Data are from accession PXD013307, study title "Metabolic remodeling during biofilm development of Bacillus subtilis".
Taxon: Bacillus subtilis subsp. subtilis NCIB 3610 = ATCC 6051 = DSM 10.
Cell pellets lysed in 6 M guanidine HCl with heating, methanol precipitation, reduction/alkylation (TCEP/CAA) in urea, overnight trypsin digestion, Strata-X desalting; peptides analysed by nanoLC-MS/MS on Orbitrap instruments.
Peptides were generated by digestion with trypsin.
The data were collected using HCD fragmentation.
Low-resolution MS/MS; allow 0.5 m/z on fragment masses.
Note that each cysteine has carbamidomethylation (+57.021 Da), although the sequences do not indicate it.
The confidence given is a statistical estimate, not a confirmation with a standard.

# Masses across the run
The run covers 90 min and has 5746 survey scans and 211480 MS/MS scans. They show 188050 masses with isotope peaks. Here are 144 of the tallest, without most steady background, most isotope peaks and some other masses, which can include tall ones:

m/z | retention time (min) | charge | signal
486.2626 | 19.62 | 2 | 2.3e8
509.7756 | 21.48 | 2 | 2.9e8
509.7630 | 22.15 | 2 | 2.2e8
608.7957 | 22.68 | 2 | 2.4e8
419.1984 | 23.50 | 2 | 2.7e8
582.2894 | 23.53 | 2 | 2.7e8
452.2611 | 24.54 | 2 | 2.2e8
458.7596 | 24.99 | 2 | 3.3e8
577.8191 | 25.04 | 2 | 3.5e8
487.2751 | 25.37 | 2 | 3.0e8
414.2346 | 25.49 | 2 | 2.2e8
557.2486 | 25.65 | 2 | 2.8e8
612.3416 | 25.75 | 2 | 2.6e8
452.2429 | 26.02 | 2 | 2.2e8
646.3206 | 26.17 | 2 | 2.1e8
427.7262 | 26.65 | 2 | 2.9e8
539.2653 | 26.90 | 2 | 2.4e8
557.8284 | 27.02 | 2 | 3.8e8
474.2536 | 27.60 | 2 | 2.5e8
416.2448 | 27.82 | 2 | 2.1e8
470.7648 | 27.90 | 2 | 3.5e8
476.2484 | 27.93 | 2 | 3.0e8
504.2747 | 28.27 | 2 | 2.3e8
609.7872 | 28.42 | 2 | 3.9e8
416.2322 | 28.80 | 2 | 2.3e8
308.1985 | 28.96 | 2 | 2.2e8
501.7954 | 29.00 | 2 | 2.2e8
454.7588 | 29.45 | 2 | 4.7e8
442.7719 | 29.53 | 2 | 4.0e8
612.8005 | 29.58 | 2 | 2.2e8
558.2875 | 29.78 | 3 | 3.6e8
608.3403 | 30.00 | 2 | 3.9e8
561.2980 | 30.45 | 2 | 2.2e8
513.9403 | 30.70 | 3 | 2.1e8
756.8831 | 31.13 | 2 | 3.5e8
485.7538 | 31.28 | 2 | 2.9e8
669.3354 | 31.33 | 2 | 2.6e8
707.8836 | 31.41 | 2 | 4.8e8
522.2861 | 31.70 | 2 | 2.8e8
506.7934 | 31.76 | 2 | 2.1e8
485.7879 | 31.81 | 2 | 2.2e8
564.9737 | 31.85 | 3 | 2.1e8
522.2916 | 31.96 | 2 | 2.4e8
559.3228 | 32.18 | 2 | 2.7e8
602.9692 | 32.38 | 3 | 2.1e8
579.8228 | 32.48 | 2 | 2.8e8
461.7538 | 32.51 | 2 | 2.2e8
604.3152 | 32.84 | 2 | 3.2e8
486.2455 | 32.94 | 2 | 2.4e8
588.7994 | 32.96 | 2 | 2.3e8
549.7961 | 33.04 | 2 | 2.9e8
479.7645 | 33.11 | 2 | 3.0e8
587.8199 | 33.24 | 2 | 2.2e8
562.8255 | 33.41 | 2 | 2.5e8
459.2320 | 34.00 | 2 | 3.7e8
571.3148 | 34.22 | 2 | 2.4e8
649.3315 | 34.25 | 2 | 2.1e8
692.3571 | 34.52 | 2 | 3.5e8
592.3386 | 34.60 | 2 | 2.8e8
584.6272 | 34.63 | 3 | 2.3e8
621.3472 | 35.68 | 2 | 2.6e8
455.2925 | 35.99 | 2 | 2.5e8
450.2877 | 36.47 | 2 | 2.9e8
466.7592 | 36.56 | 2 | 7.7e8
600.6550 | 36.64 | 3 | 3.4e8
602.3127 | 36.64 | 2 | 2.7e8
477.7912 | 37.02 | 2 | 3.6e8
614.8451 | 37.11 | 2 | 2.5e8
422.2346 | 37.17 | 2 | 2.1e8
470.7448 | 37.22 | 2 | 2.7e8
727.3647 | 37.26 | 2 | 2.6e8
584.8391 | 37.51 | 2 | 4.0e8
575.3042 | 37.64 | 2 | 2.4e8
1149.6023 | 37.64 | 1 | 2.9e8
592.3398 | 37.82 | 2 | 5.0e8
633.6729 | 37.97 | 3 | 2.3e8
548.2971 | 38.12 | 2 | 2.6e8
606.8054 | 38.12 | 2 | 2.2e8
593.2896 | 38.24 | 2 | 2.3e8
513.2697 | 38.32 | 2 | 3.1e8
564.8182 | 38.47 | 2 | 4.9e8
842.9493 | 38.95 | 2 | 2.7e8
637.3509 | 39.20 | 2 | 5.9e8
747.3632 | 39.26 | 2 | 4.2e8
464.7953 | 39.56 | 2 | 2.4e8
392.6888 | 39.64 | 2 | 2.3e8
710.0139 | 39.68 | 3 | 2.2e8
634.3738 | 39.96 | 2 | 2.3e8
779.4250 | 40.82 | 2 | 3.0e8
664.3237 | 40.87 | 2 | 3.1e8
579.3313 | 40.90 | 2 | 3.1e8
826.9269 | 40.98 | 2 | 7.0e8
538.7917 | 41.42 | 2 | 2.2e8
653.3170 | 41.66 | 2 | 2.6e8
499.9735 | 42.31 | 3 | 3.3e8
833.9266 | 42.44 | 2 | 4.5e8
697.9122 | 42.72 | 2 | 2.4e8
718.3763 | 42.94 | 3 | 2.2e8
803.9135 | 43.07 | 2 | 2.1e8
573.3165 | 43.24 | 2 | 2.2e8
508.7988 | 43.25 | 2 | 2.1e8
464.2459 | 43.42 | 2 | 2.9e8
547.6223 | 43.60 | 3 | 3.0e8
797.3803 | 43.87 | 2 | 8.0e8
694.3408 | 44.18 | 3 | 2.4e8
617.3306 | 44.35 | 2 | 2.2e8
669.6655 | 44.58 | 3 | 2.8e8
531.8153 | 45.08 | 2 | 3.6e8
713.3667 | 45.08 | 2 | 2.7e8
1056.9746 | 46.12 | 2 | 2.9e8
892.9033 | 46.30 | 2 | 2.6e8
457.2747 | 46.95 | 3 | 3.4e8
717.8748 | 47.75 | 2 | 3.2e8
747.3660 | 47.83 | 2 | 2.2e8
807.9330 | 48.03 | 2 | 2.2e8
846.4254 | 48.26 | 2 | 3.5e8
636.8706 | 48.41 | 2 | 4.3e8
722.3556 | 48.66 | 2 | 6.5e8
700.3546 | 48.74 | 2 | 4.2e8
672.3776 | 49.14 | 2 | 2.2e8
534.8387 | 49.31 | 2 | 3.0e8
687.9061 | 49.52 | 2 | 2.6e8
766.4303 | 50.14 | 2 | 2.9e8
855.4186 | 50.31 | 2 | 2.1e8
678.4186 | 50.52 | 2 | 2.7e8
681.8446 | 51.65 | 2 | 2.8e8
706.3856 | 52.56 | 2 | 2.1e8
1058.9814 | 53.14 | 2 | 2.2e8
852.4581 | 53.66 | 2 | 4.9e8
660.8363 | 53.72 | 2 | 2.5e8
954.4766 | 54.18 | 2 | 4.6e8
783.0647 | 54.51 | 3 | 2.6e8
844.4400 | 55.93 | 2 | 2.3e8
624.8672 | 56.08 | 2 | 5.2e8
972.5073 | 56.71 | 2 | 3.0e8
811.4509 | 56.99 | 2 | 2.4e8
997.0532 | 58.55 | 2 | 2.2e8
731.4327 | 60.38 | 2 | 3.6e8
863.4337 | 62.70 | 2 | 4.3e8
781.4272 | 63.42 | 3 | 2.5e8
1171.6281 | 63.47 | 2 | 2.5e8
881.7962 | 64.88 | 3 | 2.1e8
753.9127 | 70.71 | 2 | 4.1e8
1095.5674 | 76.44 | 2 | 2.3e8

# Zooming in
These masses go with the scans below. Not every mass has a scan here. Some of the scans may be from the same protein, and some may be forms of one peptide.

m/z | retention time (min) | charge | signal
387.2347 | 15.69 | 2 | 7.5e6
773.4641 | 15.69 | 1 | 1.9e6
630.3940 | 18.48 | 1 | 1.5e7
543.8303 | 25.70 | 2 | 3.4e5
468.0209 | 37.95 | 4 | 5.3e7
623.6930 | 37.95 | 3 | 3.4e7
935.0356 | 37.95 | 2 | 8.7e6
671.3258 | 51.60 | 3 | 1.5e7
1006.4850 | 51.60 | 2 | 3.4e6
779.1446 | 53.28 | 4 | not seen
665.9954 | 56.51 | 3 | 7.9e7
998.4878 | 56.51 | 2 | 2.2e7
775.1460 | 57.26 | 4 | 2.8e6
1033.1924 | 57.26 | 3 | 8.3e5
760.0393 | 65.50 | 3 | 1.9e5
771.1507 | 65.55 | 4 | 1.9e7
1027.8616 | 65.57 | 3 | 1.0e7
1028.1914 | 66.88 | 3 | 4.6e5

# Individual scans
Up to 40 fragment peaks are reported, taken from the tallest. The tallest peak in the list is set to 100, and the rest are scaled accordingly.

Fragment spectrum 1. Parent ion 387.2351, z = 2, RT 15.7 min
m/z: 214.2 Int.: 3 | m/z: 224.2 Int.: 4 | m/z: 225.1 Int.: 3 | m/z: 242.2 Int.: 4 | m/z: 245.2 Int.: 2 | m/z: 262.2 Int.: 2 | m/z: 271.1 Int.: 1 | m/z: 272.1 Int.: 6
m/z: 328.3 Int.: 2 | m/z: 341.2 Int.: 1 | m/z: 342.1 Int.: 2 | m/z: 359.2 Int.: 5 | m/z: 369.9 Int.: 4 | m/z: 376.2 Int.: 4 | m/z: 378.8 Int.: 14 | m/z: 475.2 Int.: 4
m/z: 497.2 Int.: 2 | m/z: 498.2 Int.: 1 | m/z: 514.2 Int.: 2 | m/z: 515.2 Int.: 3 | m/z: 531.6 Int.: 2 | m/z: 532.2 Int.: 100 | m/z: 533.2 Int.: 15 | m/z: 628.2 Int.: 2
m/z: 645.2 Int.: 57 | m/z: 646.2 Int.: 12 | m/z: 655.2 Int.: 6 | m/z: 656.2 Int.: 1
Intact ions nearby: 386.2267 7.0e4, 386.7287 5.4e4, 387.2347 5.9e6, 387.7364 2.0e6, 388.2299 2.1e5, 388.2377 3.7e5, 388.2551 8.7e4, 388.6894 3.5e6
ID: KIGVNSR (secure, 99%)
Fragment assignments: 262.2 [y2]; 376.2 [y3]; 475.2 [y4]; 532.2 [y5]; 645.2 [y6]; 242.2 [b2]; 359.2 [y3-NH3]; 515.2 [y5-NH3]; 224.2 [b2-H2O]; 214.2 [a2]; 533.2 [y5 iso1]; 646.2 [y6 iso1]

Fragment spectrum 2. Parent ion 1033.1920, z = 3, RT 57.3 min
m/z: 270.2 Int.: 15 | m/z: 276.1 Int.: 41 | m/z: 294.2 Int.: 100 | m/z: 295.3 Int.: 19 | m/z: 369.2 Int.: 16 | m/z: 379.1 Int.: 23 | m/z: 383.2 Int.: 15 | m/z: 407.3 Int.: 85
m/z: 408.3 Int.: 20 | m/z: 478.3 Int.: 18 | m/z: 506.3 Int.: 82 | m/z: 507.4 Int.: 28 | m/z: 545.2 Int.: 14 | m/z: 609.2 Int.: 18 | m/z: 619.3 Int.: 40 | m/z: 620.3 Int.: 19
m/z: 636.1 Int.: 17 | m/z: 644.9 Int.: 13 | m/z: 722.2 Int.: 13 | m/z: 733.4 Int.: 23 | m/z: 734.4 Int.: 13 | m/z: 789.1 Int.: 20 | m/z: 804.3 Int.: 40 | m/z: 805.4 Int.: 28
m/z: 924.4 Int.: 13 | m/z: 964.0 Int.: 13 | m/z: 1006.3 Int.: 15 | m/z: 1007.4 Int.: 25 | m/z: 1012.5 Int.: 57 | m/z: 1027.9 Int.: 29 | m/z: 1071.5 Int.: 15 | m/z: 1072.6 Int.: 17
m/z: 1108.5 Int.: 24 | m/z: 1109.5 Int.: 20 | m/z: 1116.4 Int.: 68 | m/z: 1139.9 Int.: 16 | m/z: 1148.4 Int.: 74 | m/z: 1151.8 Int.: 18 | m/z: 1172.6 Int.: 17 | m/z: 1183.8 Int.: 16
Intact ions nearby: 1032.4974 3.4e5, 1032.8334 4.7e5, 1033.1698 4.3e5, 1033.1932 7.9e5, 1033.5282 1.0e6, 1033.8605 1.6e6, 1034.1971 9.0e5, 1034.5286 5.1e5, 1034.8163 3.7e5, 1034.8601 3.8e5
ID: HGVIVINAPNGNTISTAEHTFAMISSLM(ox)R (probable, 90%)
Fragment assignments: 609.2 [y5]; 722.2 [y6]; 924.4 [y8]; 1071.5 [y9]; 1172.6 [y10]; 789.1 [y22(3+)]; 294.2 [b3]; 407.3 [b4]; 506.3 [b5]; 619.3 [b6]; 733.4 [b7]; 804.3 [b8]; 1072.6 [b11]; 276.1 [b3-H2O]; 379.1 [a4]; 478.3 [a5]; 408.3 [b4 iso1]; 507.4 [b5 iso1]; 620.3 [b6 iso1]; 734.4 [b7 iso1]

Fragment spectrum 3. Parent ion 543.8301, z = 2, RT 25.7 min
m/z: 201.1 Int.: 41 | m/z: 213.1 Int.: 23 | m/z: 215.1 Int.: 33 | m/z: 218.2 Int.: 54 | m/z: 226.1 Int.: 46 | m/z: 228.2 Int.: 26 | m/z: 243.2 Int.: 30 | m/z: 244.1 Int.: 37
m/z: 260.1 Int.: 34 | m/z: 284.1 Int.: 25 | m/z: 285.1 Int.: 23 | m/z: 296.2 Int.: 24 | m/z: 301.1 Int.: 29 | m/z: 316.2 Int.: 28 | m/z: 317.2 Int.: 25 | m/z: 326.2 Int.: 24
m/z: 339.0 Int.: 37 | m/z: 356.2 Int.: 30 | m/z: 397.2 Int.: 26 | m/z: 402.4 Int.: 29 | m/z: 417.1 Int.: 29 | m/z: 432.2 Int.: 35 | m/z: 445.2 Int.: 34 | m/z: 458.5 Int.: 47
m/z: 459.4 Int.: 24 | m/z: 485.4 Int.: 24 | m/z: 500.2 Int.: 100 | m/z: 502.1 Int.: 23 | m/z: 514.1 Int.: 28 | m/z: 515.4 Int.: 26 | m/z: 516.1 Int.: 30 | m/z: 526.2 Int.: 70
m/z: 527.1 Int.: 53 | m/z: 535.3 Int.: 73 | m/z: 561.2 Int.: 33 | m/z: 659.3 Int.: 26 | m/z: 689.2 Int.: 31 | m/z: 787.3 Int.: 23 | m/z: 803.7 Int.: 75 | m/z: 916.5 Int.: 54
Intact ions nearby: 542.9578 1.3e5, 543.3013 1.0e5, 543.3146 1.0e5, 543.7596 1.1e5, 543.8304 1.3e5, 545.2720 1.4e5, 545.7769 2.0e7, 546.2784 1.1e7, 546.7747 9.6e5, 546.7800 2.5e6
ID: GLLNKETIAK (secure, 99%)
Fragment assignments: 218.2 [y2]; 432.2 [y4]; 561.2 [y5]; 689.2 [y6]; 402.4 [y7(2+)]; 916.5 [y8]; 515.4 [y9(2+)]; 284.1 [b3]; 526.2 [b5]

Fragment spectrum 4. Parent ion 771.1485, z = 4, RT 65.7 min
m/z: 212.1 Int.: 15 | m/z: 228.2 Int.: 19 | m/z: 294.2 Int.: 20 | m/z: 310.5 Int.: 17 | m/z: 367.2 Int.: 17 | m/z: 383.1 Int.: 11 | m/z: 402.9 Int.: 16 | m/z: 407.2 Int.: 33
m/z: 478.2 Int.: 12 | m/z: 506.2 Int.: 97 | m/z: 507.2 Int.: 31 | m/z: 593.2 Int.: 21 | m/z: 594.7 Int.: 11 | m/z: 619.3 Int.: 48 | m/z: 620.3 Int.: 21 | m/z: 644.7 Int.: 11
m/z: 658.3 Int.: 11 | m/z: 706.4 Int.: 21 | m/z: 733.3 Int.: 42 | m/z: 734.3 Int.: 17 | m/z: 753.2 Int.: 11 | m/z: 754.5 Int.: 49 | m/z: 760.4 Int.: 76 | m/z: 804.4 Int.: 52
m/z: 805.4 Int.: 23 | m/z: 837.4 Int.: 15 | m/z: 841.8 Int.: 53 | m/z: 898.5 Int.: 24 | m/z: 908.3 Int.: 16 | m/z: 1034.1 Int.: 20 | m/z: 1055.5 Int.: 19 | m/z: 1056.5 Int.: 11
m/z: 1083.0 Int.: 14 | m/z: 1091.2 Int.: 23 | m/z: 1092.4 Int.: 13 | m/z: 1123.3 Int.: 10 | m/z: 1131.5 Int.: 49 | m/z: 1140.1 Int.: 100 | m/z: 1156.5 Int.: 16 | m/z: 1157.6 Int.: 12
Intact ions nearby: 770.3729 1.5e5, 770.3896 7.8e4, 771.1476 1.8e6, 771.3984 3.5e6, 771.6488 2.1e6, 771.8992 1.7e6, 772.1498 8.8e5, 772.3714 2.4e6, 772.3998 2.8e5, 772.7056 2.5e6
Relative to scan 2, this peptide measures about 15.99 Da lighter. The peaks in common include that scan's b3, b4, b6, b7 and b8. Shifted by that mass: scan 2's y5 to 593.2, y6 to 706.4, y8 to 908.3, y9 to 1055.5, y10 to 1156.5.
ID: HGVIVINAPNGNTISTAEHTFAMISSLMR (secure, 99%)
Fragment assignments: 593.2 [y5]; 706.4 [y6]; 837.4 [y7]; 908.3 [y8]; 1055.5 [y9]; 1156.5 [y10]; 841.8 [y15(2+)]; 1034.1 [y19(2+)]; 1091.2 [y20(2+)]; 760.4 [y21(3+)]; 294.2 [b3]; 407.2 [b4]; 619.3 [b6]; 310.5 [b6(2+)]; 733.3 [b7]; 367.2 [b7(2+)]; 804.4 [b8]; 402.9 [b8(2+)]; 1123.3 [b22(2+)]; 478.2 [a5]; 506.2 [y4 or b5]; 620.3 [b6 iso1]; 734.3 [b7 iso1]; 805.4 [b8 iso1]; 1056.5 [y9 iso1]; 1157.6 [y10 iso1]

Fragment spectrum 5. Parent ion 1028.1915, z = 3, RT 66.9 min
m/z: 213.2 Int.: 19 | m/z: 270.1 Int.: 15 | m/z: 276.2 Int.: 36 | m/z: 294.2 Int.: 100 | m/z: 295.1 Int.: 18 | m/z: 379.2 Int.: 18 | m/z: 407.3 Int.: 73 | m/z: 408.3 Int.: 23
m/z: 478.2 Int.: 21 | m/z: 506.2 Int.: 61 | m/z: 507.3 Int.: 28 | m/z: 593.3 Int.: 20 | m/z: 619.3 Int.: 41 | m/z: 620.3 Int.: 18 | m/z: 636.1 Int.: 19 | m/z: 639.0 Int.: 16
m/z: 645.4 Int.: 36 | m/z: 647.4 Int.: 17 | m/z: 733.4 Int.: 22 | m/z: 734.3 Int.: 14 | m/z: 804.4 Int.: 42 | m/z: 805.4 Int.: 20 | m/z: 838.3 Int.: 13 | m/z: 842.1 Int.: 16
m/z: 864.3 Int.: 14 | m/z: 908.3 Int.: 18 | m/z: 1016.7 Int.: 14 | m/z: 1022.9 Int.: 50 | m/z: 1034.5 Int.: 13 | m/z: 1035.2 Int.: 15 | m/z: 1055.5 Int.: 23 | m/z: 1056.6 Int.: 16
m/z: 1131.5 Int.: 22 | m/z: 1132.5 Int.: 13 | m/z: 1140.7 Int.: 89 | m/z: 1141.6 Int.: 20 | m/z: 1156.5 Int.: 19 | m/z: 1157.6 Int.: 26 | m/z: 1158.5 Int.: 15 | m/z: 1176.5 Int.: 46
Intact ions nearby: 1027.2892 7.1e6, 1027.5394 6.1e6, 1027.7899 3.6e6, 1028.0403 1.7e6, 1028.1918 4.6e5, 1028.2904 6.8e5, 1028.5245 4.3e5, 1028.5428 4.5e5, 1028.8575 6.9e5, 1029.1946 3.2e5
ID: HGVIVINAPN(deam)GNTISTAEHTFAMISSLMR (outside chance, 35%)
Fragment assignments: 593.3 [y5]; 908.3 [y8]; 1156.5 [y10]; 647.4 [y11(2+)]; 1034.5 [y19(2+)]; 294.2 [b3]; 407.3 [b4]; 619.3 [b6]; 733.4 [b7]; 804.4 [b8]; 276.2 [b3-H2O]; 379.2 [a4]; 478.2 [a5]; 506.2 [y4 or b5]; 1055.5 [y9 or b11-H2O]; 1131.5 [y21-NH3(2+) or y21-H2O(2+)]; 408.3 [b4 iso1]; 620.3 [b6 iso1]; 805.4 [b8 iso1]

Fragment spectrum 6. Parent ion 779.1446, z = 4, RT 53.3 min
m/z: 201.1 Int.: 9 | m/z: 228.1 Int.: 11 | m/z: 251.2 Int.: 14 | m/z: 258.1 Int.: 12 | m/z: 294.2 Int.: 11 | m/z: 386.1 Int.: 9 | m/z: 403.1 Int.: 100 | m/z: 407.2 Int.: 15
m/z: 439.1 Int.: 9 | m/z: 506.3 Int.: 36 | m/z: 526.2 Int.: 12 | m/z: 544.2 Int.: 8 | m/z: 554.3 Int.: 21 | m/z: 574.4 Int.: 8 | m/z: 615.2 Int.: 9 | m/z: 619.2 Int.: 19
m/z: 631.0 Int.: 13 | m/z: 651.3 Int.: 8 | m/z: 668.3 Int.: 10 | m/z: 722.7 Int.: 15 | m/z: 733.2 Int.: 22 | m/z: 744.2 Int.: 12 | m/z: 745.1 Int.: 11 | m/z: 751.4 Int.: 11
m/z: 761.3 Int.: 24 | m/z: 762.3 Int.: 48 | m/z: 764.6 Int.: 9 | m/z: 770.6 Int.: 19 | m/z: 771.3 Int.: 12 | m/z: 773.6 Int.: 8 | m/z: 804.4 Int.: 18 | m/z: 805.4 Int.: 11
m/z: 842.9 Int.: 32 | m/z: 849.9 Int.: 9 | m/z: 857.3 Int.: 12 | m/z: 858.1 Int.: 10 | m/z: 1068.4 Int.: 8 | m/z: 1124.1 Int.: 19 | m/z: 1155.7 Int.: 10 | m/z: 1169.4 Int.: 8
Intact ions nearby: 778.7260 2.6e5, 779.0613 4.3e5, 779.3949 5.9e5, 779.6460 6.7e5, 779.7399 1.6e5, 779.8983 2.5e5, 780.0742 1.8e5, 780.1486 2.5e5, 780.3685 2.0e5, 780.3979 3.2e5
Relative to scan 2, this peptide measures about 16.00 Da heavier. Recurring here: that scan's b3, b4, b5, b6, b7 and b8.
ID: HGVIVINAPNGNTISTAEHTFAM(ox)ISSLM(ox)R (probable, 90%)
Fragment assignments: 544.2 [y9(2+)]; 857.3 [y15(2+)]; 1155.7 [y21(2+)]; 294.2 [b3]; 407.2 [b4]; 506.3 [b5]; 619.2 [b6]; 733.2 [b7]; 804.4 [b8]; 403.1 [b8(2+)]; 744.2 [b15(2+)]; 805.4 [b8 iso1]

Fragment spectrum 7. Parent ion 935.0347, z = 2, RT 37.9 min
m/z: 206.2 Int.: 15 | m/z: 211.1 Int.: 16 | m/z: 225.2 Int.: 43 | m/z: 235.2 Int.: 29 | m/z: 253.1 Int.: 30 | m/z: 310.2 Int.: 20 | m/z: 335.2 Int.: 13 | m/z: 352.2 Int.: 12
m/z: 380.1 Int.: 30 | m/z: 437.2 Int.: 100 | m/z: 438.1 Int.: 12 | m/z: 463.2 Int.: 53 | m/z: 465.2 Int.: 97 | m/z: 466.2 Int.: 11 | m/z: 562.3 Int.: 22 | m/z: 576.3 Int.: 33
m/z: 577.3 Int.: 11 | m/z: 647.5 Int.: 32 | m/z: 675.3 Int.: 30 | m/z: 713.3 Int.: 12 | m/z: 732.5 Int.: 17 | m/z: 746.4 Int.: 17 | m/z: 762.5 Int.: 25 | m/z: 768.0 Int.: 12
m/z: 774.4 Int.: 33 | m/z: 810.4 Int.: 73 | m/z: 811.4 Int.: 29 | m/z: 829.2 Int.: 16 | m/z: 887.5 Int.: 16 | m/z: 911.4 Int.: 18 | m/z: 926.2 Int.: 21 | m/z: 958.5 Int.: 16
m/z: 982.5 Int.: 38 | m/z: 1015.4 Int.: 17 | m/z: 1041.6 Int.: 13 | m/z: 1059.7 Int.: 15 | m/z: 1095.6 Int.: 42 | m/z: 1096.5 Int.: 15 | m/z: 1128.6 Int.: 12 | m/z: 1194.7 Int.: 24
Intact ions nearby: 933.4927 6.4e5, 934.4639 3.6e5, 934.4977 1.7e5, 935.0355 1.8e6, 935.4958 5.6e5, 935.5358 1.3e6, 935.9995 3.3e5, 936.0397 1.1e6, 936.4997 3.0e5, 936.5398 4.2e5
ID: LVDHPLVIATPHLGASTK (secure, 99%)
Fragment assignments: 335.2 [y3]; 463.2 [y5]; 576.3 [y6]; 713.3 [y7]; 810.4 [y8]; 911.4 [y9]; 982.5 [y10]; 1095.6 [y11]; 1194.7 [y12]; 829.2 [y16(2+)]; 465.2 [b4]; 562.3 [b5]; 675.3 [b6]; 774.4 [b7]; 887.5 [b8]; 958.5 [b9]; 1059.7 [b10]; 647.5 [b12(2+)]; 732.5 [b14(2+)]; 768.0 [b15(2+)]; 762.5 [y15-H2O(2+)]; 310.2 [b3-H2O]; 1041.6 [b10-H2O]; 437.2 [a4]; 746.4 [a7]; 1128.6 [a11]; 926.2 [precursor-H2O(2+)]; 466.2 [b4 iso1]; 577.3 [y6 iso1]; 811.4 [y8 iso1]; 1096.5 [y11 iso1]

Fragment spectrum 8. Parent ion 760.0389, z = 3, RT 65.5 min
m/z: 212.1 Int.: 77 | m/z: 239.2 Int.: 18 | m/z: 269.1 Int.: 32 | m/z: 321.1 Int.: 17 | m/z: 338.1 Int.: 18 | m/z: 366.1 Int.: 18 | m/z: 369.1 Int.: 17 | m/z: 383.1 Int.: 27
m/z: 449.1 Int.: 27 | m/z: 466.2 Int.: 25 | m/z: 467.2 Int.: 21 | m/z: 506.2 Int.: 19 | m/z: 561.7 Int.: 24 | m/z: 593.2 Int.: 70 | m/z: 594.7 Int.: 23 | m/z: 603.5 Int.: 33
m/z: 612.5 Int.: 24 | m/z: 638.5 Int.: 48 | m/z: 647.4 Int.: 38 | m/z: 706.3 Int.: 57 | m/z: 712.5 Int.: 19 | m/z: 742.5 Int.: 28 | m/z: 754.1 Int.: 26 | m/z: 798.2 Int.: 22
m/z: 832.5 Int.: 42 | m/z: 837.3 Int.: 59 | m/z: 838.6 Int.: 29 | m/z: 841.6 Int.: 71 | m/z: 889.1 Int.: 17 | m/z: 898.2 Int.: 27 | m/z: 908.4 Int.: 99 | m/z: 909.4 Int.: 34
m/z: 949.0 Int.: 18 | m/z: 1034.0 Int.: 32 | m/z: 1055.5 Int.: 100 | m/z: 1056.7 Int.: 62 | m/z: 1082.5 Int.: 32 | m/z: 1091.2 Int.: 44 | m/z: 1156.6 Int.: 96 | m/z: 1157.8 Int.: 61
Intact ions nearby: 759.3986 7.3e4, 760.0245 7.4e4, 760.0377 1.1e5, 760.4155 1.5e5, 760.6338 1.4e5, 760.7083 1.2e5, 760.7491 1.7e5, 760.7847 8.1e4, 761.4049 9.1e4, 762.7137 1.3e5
Against scan 4, this peptide measures about 803.47 Da lighter. The peaks in common include scan 4's y6, y7, y8, y9, y10, y15(2+), y19(2+) and y20(2+).
ID: PNGNTISTAEHTFAMISSLMR (secure, 99%)
Fragment assignments: 506.2 [y4]; 593.2 [y5]; 706.3 [y6]; 837.3 [y7]; 908.4 [y8]; 1055.5 [y9]; 1156.6 [y10]; 647.4 [y11(2+)]; 798.2 [y14(2+)]; 841.6 [y15(2+)]; 898.2 [y16(2+)]; 1034.0 [y19(2+)]; 1091.2 [y20(2+)]; 212.1 [b2]; 269.1 [b3]; 383.1 [b4]; 612.5 [b12(2+)]; 889.1 [y16-H2O(2+)]; 366.1 [b4-NH3]; 466.2 [b5-H2O]; 561.7 [b11(2+) or y15(3+)]; 754.1 [precursor-H2O(3+)]; 909.4 [y8 iso1]; 1056.7 [y9 iso1]

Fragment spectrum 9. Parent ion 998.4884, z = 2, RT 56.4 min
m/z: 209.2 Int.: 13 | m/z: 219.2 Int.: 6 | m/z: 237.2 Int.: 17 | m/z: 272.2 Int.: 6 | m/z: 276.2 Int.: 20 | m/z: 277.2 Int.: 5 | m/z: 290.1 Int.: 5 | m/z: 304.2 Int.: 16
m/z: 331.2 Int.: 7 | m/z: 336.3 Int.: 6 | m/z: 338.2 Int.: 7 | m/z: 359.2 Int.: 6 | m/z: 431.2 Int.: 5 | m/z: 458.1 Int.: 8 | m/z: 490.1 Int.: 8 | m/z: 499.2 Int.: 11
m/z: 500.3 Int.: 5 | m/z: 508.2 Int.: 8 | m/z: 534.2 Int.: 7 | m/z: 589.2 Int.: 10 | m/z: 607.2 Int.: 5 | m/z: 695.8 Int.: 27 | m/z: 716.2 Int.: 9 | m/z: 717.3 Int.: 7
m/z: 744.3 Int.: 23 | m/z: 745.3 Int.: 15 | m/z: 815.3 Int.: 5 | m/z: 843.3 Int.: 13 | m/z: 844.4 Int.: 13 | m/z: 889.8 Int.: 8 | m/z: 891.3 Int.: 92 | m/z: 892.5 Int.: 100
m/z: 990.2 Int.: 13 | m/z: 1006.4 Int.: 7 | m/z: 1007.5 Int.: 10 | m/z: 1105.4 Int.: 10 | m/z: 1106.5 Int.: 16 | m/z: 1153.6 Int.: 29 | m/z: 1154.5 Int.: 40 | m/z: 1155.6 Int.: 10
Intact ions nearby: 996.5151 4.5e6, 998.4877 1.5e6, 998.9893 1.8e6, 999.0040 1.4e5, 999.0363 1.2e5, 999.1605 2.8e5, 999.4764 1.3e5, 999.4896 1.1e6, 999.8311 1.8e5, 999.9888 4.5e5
ID: AFGMTVHVFDPFLTEER (secure, 99%)
Fragment assignments: 304.2 [y2]; 534.2 [y4]; 891.3 [y7]; 1006.4 [y8]; 1153.6 [y9]; 695.8 [y11(2+)]; 889.8 [y15(2+)]; 219.2 [b2]; 276.2 [b3]; 508.2 [b5]; 607.2 [b6]; 744.3 [b7]; 843.3 [b8]; 1105.4 [b10]; 490.1 [b5-H2O]; 589.2 [b6-H2O]; 716.2 [a7]; 815.3 [a8]

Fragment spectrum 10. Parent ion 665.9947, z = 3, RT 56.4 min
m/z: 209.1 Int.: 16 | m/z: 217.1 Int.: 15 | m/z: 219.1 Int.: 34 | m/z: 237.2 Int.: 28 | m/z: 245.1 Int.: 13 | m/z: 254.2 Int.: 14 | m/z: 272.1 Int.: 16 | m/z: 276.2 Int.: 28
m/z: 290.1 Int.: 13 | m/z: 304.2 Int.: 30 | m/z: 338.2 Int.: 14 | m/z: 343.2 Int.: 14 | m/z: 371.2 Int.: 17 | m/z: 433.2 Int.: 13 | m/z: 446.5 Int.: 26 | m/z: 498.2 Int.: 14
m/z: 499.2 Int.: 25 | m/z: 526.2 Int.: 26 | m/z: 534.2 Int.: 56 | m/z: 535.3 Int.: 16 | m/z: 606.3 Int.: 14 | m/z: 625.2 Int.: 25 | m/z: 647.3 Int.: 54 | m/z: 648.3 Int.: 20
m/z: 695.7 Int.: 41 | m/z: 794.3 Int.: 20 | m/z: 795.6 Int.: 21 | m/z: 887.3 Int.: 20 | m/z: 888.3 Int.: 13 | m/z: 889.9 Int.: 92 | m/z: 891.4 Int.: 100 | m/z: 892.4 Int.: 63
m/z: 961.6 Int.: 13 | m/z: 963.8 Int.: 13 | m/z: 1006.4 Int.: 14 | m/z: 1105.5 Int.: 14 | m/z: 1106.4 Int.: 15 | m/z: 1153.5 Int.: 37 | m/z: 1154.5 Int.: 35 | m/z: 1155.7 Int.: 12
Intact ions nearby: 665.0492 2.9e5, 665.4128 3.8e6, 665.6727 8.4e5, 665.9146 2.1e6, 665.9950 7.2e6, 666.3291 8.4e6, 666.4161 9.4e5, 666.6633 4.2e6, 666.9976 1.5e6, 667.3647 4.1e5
Same neutral mass as scan 9, at another charge and at about the same time. The peaks in common include that scan's b10, y2, y4, y7, y8, y9, y11(2+) and y15(2+).
ID: AFGMTVHVFDPFLTEER (secure, 99%)
Fragment assignments: 304.2 [y2]; 433.2 [y3]; 217.1 [y3(2+)]; 534.2 [y4]; 647.3 [y5]; 794.3 [y6]; 891.4 [y7]; 1006.4 [y8]; 1153.5 [y9]; 695.7 [y11(2+)]; 795.6 [y13(2+)]; 889.9 [y15(2+)]; 219.1 [b2]; 276.2 [b3]; 1105.5 [b10]; 535.3 [y4 iso1]; 648.3 [y5 iso1]; 892.4 [y7 iso1]

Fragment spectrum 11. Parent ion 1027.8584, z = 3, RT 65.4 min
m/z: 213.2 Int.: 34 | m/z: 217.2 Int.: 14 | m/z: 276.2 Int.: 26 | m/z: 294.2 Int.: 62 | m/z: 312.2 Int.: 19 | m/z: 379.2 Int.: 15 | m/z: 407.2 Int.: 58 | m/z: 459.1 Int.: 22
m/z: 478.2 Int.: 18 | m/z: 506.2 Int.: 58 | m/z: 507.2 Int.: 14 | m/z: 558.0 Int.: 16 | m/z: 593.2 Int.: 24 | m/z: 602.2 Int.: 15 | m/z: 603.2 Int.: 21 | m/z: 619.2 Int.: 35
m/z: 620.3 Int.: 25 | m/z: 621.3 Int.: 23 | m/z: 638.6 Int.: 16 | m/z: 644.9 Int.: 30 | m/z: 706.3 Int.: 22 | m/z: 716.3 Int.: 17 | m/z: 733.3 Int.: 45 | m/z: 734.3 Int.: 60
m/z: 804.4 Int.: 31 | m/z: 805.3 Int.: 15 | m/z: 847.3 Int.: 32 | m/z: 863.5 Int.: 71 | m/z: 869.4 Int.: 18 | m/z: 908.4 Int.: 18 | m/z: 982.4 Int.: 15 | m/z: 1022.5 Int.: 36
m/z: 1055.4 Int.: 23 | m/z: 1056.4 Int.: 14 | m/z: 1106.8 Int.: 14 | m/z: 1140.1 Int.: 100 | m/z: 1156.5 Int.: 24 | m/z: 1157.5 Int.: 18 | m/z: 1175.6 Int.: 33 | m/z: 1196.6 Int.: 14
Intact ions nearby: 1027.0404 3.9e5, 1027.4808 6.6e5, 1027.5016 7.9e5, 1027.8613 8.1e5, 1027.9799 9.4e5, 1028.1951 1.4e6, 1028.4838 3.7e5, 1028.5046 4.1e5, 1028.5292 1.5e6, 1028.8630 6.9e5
Same neutral mass as scan 4, in a different charge state and at about the same time. Shared peaks include scan 4's b6, b7, b8, y5, y6, y8, y9 and y10.
ID: HGVIVINAPNGNTISTAEHTFAMISSLMR (probable, 90%)
Fragment assignments: 593.2 [y5]; 706.3 [y6]; 908.4 [y8]; 1055.4 [y9]; 1156.5 [y10]; 982.4 [y28(3+)]; 294.2 [b3]; 407.2 [b4]; 619.2 [b6]; 733.3 [b7]; 804.4 [b8]; 716.3 [b7-NH3]; 478.2 [a5]; 506.2 [y4 or b5]; 805.3 [b8 iso1]; 1056.4 [y9 iso1]; 1157.5 [y10 iso1]

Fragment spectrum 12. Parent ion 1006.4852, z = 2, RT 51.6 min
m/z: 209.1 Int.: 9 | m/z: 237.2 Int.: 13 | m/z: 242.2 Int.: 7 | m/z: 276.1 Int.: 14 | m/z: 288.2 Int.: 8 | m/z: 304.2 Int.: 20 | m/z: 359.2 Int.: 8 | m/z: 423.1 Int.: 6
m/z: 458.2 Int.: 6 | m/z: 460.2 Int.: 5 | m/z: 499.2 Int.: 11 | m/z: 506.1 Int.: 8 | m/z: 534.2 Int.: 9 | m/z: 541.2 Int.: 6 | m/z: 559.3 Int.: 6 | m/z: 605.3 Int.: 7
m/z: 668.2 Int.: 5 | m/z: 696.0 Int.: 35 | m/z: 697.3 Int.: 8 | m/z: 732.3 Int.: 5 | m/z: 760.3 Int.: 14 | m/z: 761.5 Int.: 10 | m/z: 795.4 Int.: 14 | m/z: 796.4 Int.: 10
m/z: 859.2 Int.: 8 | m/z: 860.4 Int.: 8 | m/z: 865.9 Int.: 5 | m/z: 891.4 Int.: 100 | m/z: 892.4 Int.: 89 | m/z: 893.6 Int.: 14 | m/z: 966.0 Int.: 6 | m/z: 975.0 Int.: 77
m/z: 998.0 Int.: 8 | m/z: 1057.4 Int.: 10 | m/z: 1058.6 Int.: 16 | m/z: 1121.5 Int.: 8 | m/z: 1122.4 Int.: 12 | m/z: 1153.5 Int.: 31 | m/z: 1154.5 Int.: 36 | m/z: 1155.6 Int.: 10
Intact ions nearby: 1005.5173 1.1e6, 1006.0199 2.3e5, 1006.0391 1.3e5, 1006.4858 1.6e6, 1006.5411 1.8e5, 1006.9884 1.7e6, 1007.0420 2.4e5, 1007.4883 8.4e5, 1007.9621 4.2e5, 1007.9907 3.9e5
Compared with scan 10, the neutral mass is about 15.99 Da heavier. Shared peaks include that scan's b3, y2, y4, y7, y9 and y13(2+). Shifted by that mass: that scan's b10 to 1121.5.
ID: AFGM(ox)TVHVFDPFLTEER (probable, 90%)
Fragment assignments: 304.2 [y2]; 534.2 [y4]; 891.4 [y7]; 1153.5 [y9]; 795.4 [y13(2+)]; 276.1 [b3]; 423.1 [b4]; 760.3 [b7]; 859.2 [b8]; 1121.5 [b10]; 506.1 [b5-H2O]; 605.3 [b6-H2O]; 732.3 [a7]

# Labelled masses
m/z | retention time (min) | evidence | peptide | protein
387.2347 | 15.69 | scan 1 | KIGVNSR | serA
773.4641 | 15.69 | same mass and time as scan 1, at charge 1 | KIGVNSR | serA
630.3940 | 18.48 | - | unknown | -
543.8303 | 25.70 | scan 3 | GLLNKETIAK | serA
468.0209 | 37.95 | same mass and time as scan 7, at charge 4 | LVDHPLVIATPHLGASTK | serA
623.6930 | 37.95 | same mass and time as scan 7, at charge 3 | LVDHPLVIATPHLGASTK | serA
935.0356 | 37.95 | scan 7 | LVDHPLVIATPHLGASTK | serA
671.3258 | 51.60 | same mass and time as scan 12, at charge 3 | AFGM(ox)TVHVFDPFLTEER | serA
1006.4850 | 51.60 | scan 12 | AFGM(ox)TVHVFDPFLTEER | serA
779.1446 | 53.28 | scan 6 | HGVIVINAPNGNTISTAEHTFAM(ox)ISSLM(ox)R | serA
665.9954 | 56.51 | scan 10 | AFGMTVHVFDPFLTEER | serA
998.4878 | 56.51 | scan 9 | AFGMTVHVFDPFLTEER | serA
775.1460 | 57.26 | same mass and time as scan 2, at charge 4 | HGVIVINAPNGNTISTAEHTFAMISSLM(ox)R | serA
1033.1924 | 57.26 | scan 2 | HGVIVINAPNGNTISTAEHTFAMISSLM(ox)R | serA
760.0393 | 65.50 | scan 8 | PNGNTISTAEHTFAMISSLMR | serA
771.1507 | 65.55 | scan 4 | HGVIVINAPNGNTISTAEHTFAMISSLMR | serA
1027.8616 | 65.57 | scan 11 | HGVIVINAPNGNTISTAEHTFAMISSLMR | serA
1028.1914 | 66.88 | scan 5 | HGVIVINAPN(deam)GNTISTAEHTFAMISSLMR (only a guess) | serA, if the peptide is right

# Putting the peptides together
- Scans 1, 2, 3, 4, 6, 7, 8, 9, 10, 11 and 12: 6 peptides of D-3-phosphoglycerate dehydrogenase (serA, P35136). These scans cover residues 84-112, 159-175, 178-184, 208-217 and 265-282 of its 525 residues. Scan 5 may belong here too.